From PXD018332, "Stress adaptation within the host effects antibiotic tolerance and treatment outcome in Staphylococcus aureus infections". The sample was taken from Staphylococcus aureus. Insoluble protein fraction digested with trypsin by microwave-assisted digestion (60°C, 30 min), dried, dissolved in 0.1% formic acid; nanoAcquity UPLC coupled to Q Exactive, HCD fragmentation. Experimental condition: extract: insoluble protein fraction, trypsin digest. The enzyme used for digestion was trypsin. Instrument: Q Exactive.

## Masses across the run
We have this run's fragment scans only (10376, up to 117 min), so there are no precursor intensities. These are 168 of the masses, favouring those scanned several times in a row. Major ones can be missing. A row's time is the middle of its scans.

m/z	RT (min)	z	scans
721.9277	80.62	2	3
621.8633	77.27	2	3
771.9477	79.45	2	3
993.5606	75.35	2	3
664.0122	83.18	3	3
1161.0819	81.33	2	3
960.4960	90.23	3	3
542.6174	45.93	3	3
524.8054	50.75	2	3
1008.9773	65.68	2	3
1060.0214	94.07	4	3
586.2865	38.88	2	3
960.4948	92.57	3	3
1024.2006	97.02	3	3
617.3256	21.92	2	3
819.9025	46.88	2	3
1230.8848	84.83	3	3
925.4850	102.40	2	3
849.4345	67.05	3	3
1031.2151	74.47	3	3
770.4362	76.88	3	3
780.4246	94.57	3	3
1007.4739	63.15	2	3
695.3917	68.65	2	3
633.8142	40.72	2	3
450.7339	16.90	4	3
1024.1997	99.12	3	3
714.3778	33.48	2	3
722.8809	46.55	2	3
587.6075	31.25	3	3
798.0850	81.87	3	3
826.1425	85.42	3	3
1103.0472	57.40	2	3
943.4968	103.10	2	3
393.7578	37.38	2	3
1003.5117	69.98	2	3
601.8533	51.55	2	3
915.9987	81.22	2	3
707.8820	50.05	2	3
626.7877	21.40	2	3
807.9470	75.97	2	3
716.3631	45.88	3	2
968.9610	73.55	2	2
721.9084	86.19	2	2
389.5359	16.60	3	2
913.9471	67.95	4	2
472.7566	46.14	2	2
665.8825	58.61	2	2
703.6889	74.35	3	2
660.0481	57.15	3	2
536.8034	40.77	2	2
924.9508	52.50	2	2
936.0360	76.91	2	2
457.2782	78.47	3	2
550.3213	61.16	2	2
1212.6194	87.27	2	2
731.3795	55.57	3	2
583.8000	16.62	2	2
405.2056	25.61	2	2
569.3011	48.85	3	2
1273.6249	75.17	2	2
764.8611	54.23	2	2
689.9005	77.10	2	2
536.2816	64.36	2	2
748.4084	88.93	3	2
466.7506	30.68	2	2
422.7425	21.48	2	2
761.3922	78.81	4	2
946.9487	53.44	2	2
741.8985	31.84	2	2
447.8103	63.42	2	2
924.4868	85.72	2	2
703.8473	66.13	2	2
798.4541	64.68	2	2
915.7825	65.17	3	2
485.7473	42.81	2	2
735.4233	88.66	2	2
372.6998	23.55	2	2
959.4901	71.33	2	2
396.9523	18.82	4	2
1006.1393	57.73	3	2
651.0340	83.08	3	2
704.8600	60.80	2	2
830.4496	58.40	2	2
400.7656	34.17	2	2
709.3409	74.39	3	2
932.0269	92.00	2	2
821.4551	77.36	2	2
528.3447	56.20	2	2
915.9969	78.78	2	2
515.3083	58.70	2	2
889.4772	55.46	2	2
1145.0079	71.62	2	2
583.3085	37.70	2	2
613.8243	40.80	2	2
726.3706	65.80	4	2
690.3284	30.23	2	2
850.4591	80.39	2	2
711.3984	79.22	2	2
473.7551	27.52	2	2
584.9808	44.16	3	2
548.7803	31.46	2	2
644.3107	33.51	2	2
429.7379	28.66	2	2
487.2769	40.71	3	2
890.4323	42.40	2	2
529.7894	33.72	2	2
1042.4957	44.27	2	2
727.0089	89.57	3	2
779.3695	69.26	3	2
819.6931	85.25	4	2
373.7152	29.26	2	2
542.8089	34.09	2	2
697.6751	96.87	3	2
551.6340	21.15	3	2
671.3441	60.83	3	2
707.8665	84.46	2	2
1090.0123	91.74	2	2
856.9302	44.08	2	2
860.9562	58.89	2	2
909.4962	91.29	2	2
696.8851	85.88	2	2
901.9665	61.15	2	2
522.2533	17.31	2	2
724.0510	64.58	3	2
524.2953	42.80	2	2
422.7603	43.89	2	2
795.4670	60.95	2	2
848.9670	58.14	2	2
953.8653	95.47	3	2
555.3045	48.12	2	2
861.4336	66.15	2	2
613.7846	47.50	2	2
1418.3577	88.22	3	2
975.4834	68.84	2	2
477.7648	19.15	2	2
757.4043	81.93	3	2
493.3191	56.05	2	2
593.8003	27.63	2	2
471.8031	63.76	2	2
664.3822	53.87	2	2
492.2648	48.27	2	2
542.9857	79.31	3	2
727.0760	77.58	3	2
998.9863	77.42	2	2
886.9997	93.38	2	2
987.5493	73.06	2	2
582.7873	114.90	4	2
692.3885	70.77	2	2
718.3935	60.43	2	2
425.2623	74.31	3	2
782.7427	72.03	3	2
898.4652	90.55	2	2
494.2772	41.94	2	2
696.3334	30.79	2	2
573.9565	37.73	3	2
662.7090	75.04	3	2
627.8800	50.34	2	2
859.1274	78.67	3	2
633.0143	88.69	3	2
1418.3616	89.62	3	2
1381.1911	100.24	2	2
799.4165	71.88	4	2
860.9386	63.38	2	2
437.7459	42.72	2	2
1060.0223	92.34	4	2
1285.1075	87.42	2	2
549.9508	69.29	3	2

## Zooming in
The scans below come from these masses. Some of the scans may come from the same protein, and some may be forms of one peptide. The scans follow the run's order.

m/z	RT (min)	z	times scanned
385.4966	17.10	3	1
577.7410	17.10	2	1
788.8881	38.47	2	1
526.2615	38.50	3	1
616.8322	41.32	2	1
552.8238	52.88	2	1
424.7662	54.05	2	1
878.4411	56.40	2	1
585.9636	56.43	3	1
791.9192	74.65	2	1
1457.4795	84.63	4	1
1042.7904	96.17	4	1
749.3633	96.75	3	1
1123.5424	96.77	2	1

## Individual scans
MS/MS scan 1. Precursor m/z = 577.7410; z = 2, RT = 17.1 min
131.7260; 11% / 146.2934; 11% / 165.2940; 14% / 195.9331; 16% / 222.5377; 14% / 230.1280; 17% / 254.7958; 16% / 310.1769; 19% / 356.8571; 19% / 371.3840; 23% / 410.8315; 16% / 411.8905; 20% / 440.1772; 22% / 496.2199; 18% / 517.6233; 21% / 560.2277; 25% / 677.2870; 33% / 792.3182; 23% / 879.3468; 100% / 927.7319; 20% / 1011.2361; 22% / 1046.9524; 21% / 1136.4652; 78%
Peak assignments: y7 (879.3468), y5 (677.2870), y6 (792.3182), y7(2+) (440.1772), y2 (310.1769)
Match: QFSDDDHYK, probability 0.99
Source protein: Transcription antitermination protein NusB (nusB, P65577)

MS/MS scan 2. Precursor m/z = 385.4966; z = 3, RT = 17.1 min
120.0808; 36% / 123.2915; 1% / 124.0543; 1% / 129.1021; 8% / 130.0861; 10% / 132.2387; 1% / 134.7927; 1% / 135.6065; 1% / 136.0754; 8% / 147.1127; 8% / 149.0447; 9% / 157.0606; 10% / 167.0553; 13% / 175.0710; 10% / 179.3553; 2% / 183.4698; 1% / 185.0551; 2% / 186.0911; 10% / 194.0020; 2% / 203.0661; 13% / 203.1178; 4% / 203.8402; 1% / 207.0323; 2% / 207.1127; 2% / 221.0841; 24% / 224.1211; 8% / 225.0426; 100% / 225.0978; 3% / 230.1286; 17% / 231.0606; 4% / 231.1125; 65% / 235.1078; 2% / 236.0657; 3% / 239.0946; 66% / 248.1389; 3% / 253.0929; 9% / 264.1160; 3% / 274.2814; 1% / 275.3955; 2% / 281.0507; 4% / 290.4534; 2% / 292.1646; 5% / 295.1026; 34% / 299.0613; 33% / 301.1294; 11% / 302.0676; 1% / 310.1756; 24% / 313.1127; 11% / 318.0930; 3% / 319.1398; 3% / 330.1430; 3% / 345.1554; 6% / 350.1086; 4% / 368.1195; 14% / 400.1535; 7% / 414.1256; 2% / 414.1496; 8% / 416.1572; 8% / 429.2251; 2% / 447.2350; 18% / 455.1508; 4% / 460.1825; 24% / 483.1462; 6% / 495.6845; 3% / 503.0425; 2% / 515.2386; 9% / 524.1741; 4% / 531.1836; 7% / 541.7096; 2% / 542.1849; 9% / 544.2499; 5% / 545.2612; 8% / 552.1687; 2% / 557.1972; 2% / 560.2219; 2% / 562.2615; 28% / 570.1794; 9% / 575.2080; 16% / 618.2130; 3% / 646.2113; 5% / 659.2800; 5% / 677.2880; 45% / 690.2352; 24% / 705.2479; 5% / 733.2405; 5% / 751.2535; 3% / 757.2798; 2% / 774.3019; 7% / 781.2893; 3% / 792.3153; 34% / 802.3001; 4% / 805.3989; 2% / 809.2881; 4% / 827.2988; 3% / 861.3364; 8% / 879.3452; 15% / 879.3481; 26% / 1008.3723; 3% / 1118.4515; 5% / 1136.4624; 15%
The same neutral mass as scan 1, at another charge and at about the same time. Recurring here: scan 1's y2, y5, y6 and y7.
Peak assignments: y5 (677.2880), F immonium (120.0808), y6 (792.3153), y4 (562.2615), y7 (879.3481), b6-H2O (690.2352), b4-H2O (460.1825), y2 (310.1756), y3 (447.2350), b5-H2O (575.2080), DDH internal (368.1195), y1-NH3 (130.0861), y3(2+) (224.1211), y1 (147.1127), b7-H2O(2+) (414.1496), DHY internal (416.1572), Y immonium (136.0754), y7-H2O (861.3364), y1-H2O (129.1021), DDHY internal (531.1836), y6-H2O (774.3019), DDDH internal (483.1462), b3-H2O (345.1554), y4-H2O (544.2499), y5-H2O (659.2800), y2-H2O (292.1646), a2 (248.1389), b7-H2O (827.2988), b8 (1008.3723), SDD internal (318.0930), y5-H2O(2+) (330.1430), b8-H2O(2+) (495.6845), y3-H2O (429.2251)
Match: QFSDDDHYK, probability 0.99
Source protein: Transcription antitermination protein NusB (nusB, P65577)

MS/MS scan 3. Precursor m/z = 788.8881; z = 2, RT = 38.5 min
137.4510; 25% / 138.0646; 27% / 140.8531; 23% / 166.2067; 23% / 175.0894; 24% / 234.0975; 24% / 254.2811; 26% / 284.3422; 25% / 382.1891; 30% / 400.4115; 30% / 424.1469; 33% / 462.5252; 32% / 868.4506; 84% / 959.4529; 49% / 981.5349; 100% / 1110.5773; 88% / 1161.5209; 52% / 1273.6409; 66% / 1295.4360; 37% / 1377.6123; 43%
Peak assignments: y9 (981.5349), y10 (1110.5773), y8 (868.4506), y11 (1273.6409), b10 (1161.5209), a2 (175.0894)
Match: MATYEILHSDTPAK, probability 0.90
Source protein: Transcription antitermination protein NusB (nusB, P65577)

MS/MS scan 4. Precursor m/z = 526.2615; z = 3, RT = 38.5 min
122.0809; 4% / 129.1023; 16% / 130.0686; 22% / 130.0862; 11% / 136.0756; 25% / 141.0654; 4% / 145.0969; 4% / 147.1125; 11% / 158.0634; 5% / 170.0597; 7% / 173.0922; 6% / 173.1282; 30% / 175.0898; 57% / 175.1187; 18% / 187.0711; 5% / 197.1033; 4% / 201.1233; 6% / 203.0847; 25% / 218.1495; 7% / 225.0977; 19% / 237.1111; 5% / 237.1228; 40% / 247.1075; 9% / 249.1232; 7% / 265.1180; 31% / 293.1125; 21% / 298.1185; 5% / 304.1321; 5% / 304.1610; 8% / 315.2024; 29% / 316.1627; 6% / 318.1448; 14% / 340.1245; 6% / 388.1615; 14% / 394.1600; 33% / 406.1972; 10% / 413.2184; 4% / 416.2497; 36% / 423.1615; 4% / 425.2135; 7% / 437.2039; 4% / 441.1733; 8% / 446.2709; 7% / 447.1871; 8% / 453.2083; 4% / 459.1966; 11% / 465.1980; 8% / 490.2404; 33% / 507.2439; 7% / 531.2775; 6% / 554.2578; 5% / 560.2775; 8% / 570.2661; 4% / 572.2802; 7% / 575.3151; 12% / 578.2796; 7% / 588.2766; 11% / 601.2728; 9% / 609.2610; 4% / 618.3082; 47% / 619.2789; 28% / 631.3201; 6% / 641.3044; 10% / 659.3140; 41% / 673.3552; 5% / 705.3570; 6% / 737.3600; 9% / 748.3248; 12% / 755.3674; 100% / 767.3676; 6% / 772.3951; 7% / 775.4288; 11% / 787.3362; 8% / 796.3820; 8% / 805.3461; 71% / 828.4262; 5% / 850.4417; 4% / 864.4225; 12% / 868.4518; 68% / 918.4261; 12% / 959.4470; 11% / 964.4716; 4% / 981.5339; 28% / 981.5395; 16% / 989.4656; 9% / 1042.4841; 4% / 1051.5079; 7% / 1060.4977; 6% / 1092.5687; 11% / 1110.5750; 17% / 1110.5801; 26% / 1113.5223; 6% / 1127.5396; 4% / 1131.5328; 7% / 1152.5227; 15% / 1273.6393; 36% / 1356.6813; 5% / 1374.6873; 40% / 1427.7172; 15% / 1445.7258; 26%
Same neutral mass as scan 3, in a different charge state and at about the same time. Shared peaks include scan 3's y8, y9, y10 and y11.
Peak assignments: y7 (755.3674), y8 (868.4518), a2 (175.0898), y6 (618.3082), TY-CO internal (237.1228), y12 (1374.6873), y11 (1273.6393), y4 (416.2497), TYE internal (394.1600), TY internal (265.1180), y3 (315.2024), y9 (981.5339), y13 (1445.7258), y10 (1110.5801), Y immonium (136.0756), b2 (203.0847), YE internal (293.1125), HS internal (225.0977), y1-H2O (129.1023), y13-H2O (1427.7172), y1 (147.1125), y10-H2O (1092.5687), y1-NH3 (130.0862), YEI internal (406.1972), TY-H2O internal (247.1075), y7-H2O (737.3600), ATYE internal (465.1980), HSDT internal (441.1733), y2 (218.1495), TYEI internal (507.2439), y5 (531.2775), HSD internal (340.1245), y2-NH3 (201.1233), AT internal (173.0922), y12-H2O (1356.6813), b3 (304.1321), HS-CO internal (197.1033), y8-H2O (850.4417), AT-CO internal (145.0969), LHSD internal (453.2083)
Match: MATYEILHSDTPAK, probability 0.99
Source protein: Transcription antitermination protein NusB (nusB, P65577)

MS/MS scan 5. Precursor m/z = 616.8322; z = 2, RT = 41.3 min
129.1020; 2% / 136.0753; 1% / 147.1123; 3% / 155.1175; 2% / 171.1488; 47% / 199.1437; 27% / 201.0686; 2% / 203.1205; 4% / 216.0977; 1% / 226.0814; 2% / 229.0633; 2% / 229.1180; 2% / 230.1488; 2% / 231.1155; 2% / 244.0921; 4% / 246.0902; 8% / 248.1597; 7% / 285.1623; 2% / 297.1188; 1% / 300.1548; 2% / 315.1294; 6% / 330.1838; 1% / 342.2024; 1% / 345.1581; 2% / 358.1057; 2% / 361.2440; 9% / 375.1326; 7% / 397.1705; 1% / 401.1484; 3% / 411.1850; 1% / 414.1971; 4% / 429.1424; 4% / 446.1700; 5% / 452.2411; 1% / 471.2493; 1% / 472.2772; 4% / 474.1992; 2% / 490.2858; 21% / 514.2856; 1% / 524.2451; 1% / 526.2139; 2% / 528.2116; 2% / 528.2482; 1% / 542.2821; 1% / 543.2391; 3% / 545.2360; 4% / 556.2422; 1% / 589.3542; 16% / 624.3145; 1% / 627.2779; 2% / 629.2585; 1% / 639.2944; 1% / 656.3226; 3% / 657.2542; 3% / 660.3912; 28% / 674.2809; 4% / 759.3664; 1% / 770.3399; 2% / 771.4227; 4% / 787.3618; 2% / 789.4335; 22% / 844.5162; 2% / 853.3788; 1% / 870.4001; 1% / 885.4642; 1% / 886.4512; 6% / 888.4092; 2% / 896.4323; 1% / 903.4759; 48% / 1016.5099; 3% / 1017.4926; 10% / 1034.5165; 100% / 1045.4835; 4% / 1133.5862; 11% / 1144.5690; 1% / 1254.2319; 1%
Peak assignments: y9 (1034.5165), y8 (903.4759), a2 (171.1488), y6 (660.3912), b2 (199.1437), y7 (789.4335), y4 (490.2858), y5 (589.3542), y10 (1133.5862), y9-NH3 (1017.4926), y3 (361.2440), MN internal (246.0902), MNE internal (375.1326), y2 (248.1597), y8-NH3 (886.4512), NEA internal (315.1294), MNEA internal (446.1700), y7-H2O (771.4227), NEAV internal (414.1971), VM-CO internal (203.1205), y4-H2O (472.2772), NE internal (244.0921), y9-H2O (1016.5099), y1 (147.1123), VMN internal (345.1581), VM internal (231.1155), EAV internal (300.1548), NE-H2O internal (226.0814), VE internal (229.1180), b6-NH3 (627.2779), y1-H2O (129.1020), y2-H2O (230.1488), VMNE internal (474.1992), y8-H2O (885.4642), NEA-H2O internal (297.1188), b5-NH3 (556.2422), VEL internal (342.2024), b3 (330.1838), NE-CO internal (216.0977), y8(2+) (452.2411)
Match: VVMNEAVELTK, probability 0.99
Source protein: Transcription antitermination protein NusB (nusB, P65577)

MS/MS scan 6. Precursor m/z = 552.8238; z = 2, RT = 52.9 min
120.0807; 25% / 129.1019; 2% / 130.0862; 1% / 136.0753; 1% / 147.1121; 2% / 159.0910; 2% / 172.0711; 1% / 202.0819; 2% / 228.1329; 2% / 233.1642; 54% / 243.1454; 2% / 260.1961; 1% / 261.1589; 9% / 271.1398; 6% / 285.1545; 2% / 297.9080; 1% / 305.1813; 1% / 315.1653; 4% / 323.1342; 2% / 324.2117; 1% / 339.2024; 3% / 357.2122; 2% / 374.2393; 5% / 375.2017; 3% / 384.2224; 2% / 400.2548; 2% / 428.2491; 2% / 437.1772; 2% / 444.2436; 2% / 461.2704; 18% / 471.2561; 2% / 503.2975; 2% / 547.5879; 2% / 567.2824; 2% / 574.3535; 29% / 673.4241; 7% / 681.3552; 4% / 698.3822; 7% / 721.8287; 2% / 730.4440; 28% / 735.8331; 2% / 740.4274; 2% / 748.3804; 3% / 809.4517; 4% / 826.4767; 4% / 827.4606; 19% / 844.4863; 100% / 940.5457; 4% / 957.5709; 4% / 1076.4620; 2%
Peak assignments: y8 (844.4863), a2 (233.1642), y5 (574.3535), y7 (730.4440), F immonium (120.0807), y8-NH3 (827.4606), y4 (461.2704), b2 (261.1589), y6 (673.4241), NGV internal (271.1398), y3 (374.2393), y8-H2O (826.4767), y9-NH3 (940.5457), y9 (957.5709), LSN internal (315.1653), b3 (375.2017), y4-NH3 (444.2436), SN internal (202.0819), y1-H2O (129.1019), b2-H2O (243.1454), LSNI internal (428.2491), IN internal (228.1329), y3-NH3 (357.2122), INGV internal (384.2224), y1 (147.1121), ING internal (285.1545), y1-NH3 (130.0862), y2 (260.1961), NG internal (172.0711)
Match: FINGVLSNIK, probability 0.99
Source protein: Transcription antitermination protein NusB (nusB, P65577)

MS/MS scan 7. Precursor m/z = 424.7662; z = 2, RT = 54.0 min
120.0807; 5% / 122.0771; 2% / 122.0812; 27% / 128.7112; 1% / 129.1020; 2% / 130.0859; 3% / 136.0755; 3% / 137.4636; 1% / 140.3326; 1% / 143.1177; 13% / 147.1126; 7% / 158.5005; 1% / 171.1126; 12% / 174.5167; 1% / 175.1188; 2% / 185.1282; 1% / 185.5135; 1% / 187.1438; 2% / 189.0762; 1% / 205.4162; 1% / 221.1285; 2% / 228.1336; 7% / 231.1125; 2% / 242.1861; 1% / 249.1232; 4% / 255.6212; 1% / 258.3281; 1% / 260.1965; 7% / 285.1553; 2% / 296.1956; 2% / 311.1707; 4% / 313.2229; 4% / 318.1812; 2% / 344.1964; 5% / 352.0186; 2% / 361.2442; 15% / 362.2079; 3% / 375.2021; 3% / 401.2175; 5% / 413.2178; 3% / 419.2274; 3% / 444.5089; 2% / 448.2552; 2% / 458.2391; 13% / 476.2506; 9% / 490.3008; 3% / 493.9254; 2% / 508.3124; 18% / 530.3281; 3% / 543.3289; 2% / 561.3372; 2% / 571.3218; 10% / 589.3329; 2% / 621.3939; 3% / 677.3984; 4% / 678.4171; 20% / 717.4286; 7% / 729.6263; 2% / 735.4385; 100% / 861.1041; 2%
Peak assignments: y7 (735.4385), y6 (678.4171), y4 (508.3124), y3 (361.2442), a2 (143.1177), b2 (171.1126), b6-H2O (571.3218), y2 (260.1965), b3 (228.1336), y1 (147.1126), y7-H2O (717.4286), F immonium (120.0807), IFT-H2O internal (344.1964), FT internal (249.1232), y4-H2O (490.3008), GIFT internal (419.2274), y1-NH3 (130.0859), GGIF internal (375.2021), y5 (621.3939), IFT internal (362.2079), b6 (589.3329), a6 (561.3372), GIF internal (318.1812), FT-CO internal (221.1285), y1-H2O (129.1020), FT-H2O internal (231.1125), y2-H2O (242.1861)
Match: LGGIFTIK, probability 0.99
Source protein: Flavin reductase like domain-containing protein (BN1321_430039, A0A0U1MU20)

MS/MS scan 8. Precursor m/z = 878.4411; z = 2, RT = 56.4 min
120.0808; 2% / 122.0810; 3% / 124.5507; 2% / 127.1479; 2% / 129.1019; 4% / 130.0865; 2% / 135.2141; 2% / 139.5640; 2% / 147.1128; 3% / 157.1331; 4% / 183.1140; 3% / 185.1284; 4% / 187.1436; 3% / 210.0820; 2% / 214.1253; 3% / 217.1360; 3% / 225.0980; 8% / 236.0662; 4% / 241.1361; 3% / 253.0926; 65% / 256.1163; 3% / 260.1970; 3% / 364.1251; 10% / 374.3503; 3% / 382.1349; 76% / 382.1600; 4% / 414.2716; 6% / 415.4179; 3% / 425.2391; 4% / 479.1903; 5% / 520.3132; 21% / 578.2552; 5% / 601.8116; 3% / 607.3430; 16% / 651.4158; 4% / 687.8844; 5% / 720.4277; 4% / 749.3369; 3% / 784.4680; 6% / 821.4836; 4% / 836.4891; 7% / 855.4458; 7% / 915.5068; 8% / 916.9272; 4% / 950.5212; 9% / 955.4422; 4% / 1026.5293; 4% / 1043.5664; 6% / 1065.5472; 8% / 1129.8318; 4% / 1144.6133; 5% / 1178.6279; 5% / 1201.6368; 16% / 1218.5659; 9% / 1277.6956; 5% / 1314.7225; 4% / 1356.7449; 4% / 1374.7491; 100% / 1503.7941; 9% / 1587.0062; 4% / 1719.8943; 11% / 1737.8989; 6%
Peak assignments: y12 (1374.7491), b3 (382.1349), b2 (253.0926), y4 (520.3132), y5 (607.3430), b3-H2O (364.1251), y13 (1503.7941), y8 (950.5212), b11-H2O (1218.5659), y9 (1065.5472), a2 (225.0980), b5 (578.2552), y11 (1277.6956), y10 (1178.6279), y12(2+) (687.8844), b4 (479.1903), y12-H2O (1356.7449), y6 (720.4277), y7 (821.4836), y1-H2O (129.1019), PVLD internal (425.2391), y1 (147.1128), y2 (260.1970), y1-NH3 (130.0865)
Match: DHEPVLDETISPYLK, probability 0.99
Source protein: Transcription antitermination protein NusB (nusB, P65577)

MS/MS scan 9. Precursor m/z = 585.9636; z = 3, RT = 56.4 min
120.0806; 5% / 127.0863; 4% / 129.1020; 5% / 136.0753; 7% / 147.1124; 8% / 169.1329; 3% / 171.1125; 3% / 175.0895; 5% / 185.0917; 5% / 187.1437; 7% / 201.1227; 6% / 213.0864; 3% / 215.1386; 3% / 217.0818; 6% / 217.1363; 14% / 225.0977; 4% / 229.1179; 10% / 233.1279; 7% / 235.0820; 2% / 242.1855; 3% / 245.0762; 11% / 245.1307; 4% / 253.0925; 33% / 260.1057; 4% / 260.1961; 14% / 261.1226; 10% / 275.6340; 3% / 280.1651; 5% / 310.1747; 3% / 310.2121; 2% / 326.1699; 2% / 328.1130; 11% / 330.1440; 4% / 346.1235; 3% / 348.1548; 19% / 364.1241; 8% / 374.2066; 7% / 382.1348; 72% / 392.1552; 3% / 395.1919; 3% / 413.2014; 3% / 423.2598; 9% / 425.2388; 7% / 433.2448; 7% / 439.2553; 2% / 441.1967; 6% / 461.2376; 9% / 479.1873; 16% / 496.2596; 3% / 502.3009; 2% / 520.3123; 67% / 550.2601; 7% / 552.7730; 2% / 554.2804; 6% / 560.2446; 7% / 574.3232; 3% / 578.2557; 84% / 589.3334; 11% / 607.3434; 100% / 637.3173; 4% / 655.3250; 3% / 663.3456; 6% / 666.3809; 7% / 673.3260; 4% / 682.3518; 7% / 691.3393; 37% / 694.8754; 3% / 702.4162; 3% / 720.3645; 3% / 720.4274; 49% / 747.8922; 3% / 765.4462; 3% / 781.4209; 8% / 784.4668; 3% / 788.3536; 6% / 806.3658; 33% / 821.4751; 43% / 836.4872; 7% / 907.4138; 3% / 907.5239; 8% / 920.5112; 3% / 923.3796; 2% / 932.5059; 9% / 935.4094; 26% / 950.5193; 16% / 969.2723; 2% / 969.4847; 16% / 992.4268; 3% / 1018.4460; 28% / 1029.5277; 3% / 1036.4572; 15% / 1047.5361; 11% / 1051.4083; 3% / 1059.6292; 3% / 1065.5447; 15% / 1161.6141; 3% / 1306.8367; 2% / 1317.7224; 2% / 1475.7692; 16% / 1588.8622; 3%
The same neutral mass as scan 8, at another charge and at about the same time. The peaks in common include that scan's y1, y2, y4, y5, y6, y7, y8 and y9.
Peak assignments: y5 (607.3434), b5 (578.2557), b3 (382.1348), y4 (520.3123), y6 (720.4274), y7 (821.4751), b6 (691.3393), b2 (253.0925), b7 (806.3658), b9-H2O (1018.4460), b8 (935.4094), SPY internal (348.1548), b4 (479.1873), y8 (950.5193), b9 (1036.4572), y9 (1065.5447), y2 (260.1961), DET-H2O internal (328.1130), y5-H2O (589.3334), DE internal (245.0762), y9-H2O (1047.5361), LD internal (229.1179), PY internal (261.1226), ISPY internal (461.2376), y3 (423.2598), y8-H2O (932.5059), b3-H2O (364.1241), y1 (147.1124), TI-CO internal (187.1437), PYL internal (374.2066), Y immonium (136.0753), PY-CO internal (233.1279), a5 (550.2601), b5-H2O (560.2446), PVLD internal (425.2388), b7-H2O (788.3536), a6 (663.3456), PVLDE internal (554.2804), IS internal (201.1227), DE-CO internal (217.0818), SP internal (185.0917), y1-H2O (129.1020), SPY-H2O internal (330.1440), a2 (225.0977), b6-H2O (673.3260), DET internal (346.1235), y6-H2O (702.4162), a8 (907.4138), PVLDET internal (655.3250), y2-H2O (242.1855), TI internal (215.1386), EPVL internal (439.2553), PVL internal (310.2121), b2-H2O (235.0820), EPV internal (326.1699), y4-H2O (502.3009)
Match: DHEPVLDETISPYLK, probability 0.99
Source protein: Transcription antitermination protein NusB (nusB, P65577)

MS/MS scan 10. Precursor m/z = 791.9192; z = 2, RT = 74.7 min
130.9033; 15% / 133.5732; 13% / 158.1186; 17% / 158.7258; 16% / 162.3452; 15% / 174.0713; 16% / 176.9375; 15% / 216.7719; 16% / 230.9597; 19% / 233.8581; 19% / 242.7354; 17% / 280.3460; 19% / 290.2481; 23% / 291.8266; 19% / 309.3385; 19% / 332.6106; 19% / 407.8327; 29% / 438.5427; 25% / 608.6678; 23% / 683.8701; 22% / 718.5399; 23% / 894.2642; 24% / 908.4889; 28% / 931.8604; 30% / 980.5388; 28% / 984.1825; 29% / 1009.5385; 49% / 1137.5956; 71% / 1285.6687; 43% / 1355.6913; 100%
Peak assignments: y11 (1355.6913), y9 (1137.5956), y8 (1009.5385), y7 (908.4889)
Match: VQAFQTLFQLEMK, probability 0.90
Source protein: Transcription antitermination protein NusB (nusB, P65577)

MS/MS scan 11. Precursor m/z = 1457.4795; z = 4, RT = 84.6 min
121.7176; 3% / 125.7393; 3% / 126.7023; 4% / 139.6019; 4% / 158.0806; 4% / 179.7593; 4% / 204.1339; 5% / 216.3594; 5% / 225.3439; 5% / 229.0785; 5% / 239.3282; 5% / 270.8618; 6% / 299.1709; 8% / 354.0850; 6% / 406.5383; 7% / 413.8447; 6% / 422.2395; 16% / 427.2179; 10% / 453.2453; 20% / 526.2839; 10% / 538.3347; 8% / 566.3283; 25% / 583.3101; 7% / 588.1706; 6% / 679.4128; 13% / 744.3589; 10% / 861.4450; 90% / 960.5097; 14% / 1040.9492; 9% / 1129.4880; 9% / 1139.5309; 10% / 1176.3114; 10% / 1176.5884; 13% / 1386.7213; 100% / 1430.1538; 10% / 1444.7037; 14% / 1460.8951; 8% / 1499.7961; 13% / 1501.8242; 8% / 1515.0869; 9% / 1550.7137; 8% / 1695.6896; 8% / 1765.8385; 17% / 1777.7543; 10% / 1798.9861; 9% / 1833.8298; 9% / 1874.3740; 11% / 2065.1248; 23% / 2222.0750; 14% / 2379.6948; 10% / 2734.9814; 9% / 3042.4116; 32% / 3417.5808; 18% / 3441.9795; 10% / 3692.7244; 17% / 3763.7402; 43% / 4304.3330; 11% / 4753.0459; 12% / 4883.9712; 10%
Peak assignments: nothing assigned
Match: unknown

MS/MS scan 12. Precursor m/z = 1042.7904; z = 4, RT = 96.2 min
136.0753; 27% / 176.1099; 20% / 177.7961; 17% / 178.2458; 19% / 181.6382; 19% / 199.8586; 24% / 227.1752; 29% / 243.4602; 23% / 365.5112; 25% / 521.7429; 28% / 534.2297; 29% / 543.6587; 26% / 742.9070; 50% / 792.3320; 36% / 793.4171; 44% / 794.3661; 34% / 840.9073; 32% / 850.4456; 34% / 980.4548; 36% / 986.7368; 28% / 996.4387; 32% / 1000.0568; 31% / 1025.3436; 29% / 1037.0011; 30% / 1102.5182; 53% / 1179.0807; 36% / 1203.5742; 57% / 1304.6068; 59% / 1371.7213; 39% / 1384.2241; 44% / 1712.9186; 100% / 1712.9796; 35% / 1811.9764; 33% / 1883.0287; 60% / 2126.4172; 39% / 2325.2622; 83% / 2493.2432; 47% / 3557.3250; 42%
Peak assignments: b15 (1712.9186), b21 (2325.2622), b17 (1883.0287), y12 (1304.6068), y11 (1203.5742), y10 (1102.5182), b13(2+) (742.9070), b12 (1371.7213), y21(2+) (1179.0807), b16 (1811.9764), y15(2+) (840.9073), b2 (227.1752), Y immonium (136.0753)
Match: ILIIEDDHAITHLLDVALTLDYYNVTTADNATQAHFK, probability 0.90
Source protein: Response regulator transcription factor (GZ130_04555, A0ABD6JFP7)

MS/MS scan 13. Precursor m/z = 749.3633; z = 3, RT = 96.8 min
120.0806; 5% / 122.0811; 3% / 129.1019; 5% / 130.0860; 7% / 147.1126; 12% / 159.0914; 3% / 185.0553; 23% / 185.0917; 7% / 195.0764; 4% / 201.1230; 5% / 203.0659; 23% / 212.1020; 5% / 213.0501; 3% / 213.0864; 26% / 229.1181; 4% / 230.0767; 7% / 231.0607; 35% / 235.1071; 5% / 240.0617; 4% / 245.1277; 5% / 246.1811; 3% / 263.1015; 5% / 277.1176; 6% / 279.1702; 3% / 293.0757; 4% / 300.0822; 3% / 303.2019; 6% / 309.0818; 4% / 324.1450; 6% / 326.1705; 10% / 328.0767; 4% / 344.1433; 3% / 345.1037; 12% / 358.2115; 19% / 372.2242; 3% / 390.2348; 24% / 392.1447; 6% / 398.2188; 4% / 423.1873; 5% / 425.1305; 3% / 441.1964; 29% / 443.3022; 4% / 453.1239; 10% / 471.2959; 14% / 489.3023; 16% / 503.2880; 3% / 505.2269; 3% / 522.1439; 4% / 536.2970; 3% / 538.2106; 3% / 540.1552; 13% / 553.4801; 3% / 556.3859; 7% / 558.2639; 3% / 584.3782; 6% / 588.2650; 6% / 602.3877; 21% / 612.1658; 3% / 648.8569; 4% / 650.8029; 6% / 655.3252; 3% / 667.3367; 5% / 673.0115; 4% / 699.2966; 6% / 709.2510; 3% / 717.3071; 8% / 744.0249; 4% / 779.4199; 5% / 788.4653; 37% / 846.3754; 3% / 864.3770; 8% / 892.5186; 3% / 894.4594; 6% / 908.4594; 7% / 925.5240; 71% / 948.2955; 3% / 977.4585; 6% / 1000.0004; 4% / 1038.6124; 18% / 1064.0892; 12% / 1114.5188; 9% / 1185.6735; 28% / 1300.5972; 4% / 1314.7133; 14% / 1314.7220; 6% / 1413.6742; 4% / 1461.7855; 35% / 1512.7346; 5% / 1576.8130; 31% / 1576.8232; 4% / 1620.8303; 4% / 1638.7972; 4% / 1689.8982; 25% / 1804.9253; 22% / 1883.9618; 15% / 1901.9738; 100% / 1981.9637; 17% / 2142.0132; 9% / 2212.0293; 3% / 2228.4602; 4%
Peak assignments: y16 (1901.9738), y8 (925.5240), y7 (788.4653), b2 (231.0607), y12 (1461.7855), y13 (1576.8130), PDLD internal (441.1964), y10 (1185.6735), PD internal (213.0864), y14 (1689.8982), y4 (390.2348), a2 (203.0659), y15 (1804.9253), y6 (602.3877), y9 (1038.6124), y5 (489.3023), y16-H2O (1883.9618), y5-H2O (471.2959), b5-NH3 (540.1552), b3 (345.1037), y1 (147.1126), PDL internal (326.1705), PDLDFE internal (717.3071), PD-CO internal (185.0917), DN internal (230.0767), y1-NH3 (130.0860), PDLDF internal (588.2650), y11 (1314.7220), y3 (303.2019), HW internal (324.1450), y15-NH3(2+) (894.4594), y6-H2O (584.3782), FE internal (277.1176), DFE internal (392.1447), NP internal (212.1020), DF internal (263.1015), y1-H2O (129.1019), DL-CO internal (201.1230), F immonium (120.0806), DF-CO internal (235.1071), y17-NH3(2+) (1000.0004), b3-NH3 (328.0767), DL internal (229.1181), FIH internal (398.2188), y11-H2O(2+) (648.8569), W immonium (159.0914), DLD internal (344.1433), y2 (246.1811), HWLV internal (536.2970), LDFE internal (505.2269), y4-H2O (372.2242), b2-H2O (213.0501), b4-NH3 (425.1305)
Match: DDNPDLDFEFIHWLVSGVK, probability 0.99
Source protein: Transcription antitermination protein NusB (nusB, P65577)

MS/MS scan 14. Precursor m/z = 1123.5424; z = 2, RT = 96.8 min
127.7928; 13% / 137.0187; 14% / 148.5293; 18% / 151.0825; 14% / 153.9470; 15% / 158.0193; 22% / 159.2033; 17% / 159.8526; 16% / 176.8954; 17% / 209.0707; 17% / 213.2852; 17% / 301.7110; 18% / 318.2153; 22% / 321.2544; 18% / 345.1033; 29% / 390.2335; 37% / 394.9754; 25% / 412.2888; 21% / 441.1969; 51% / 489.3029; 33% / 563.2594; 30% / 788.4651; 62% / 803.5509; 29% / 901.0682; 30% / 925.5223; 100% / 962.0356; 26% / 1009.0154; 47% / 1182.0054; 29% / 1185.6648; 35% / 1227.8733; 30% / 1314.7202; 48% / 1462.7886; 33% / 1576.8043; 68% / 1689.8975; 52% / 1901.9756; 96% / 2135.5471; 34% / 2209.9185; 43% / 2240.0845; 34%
The same neutral mass as scan 13, in a different charge state and at about the same time. Recurring here: that scan's y5, y7, y8, y10, y11, y13, y14 and y16.
Peak assignments: y8 (925.5223), y16 (1901.9756), y13 (1576.8043), y7 (788.4651), y14 (1689.8975), PDLD internal (441.1969), y11 (1314.7202), y4 (390.2335), y10 (1185.6648), y5 (489.3029), b3 (345.1033)
Match: DDNPDLDFEFIHWLVSGVK, probability 0.99
Source protein: Transcription antitermination protein NusB (nusB, P65577)

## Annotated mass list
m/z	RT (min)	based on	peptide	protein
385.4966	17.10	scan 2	QFSDDDHYK	nusB
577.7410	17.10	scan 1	QFSDDDHYK	nusB
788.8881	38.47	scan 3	MATYEILHSDTPAK	nusB
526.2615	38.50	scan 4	MATYEILHSDTPAK	nusB
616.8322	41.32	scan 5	VVMNEAVELTK	nusB
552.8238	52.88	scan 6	FINGVLSNIK	nusB
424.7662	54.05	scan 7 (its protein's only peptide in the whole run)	LGGIFTIK	Flavin reductase like domain-containing protein (A0A0U1MU20) (rests on one peptide)
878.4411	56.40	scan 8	DHEPVLDETISPYLK	nusB
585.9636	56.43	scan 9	DHEPVLDETISPYLK	nusB
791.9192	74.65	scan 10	VQAFQTLFQLEMK	nusB
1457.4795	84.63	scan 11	unknown	-
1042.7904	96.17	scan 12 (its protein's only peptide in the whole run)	ILIIEDDHAITHLLDVALTLDYYNVTTADNATQAHFK	Response regulator transcription factor (A0ABD6JFP7) (rests on one peptide)
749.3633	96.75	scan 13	DDNPDLDFEFIHWLVSGVK	nusB
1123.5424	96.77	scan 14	DDNPDLDFEFIHWLVSGVK	nusB

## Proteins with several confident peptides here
- Scans 1, 2, 3, 4, 5, 6, 8, 9, 10, 13 and 14: 7 peptides of Transcription antitermination protein NusB (nusB, P65577). These scans cover residues 8-20, 35-68 and 85-128 of its 129 residues.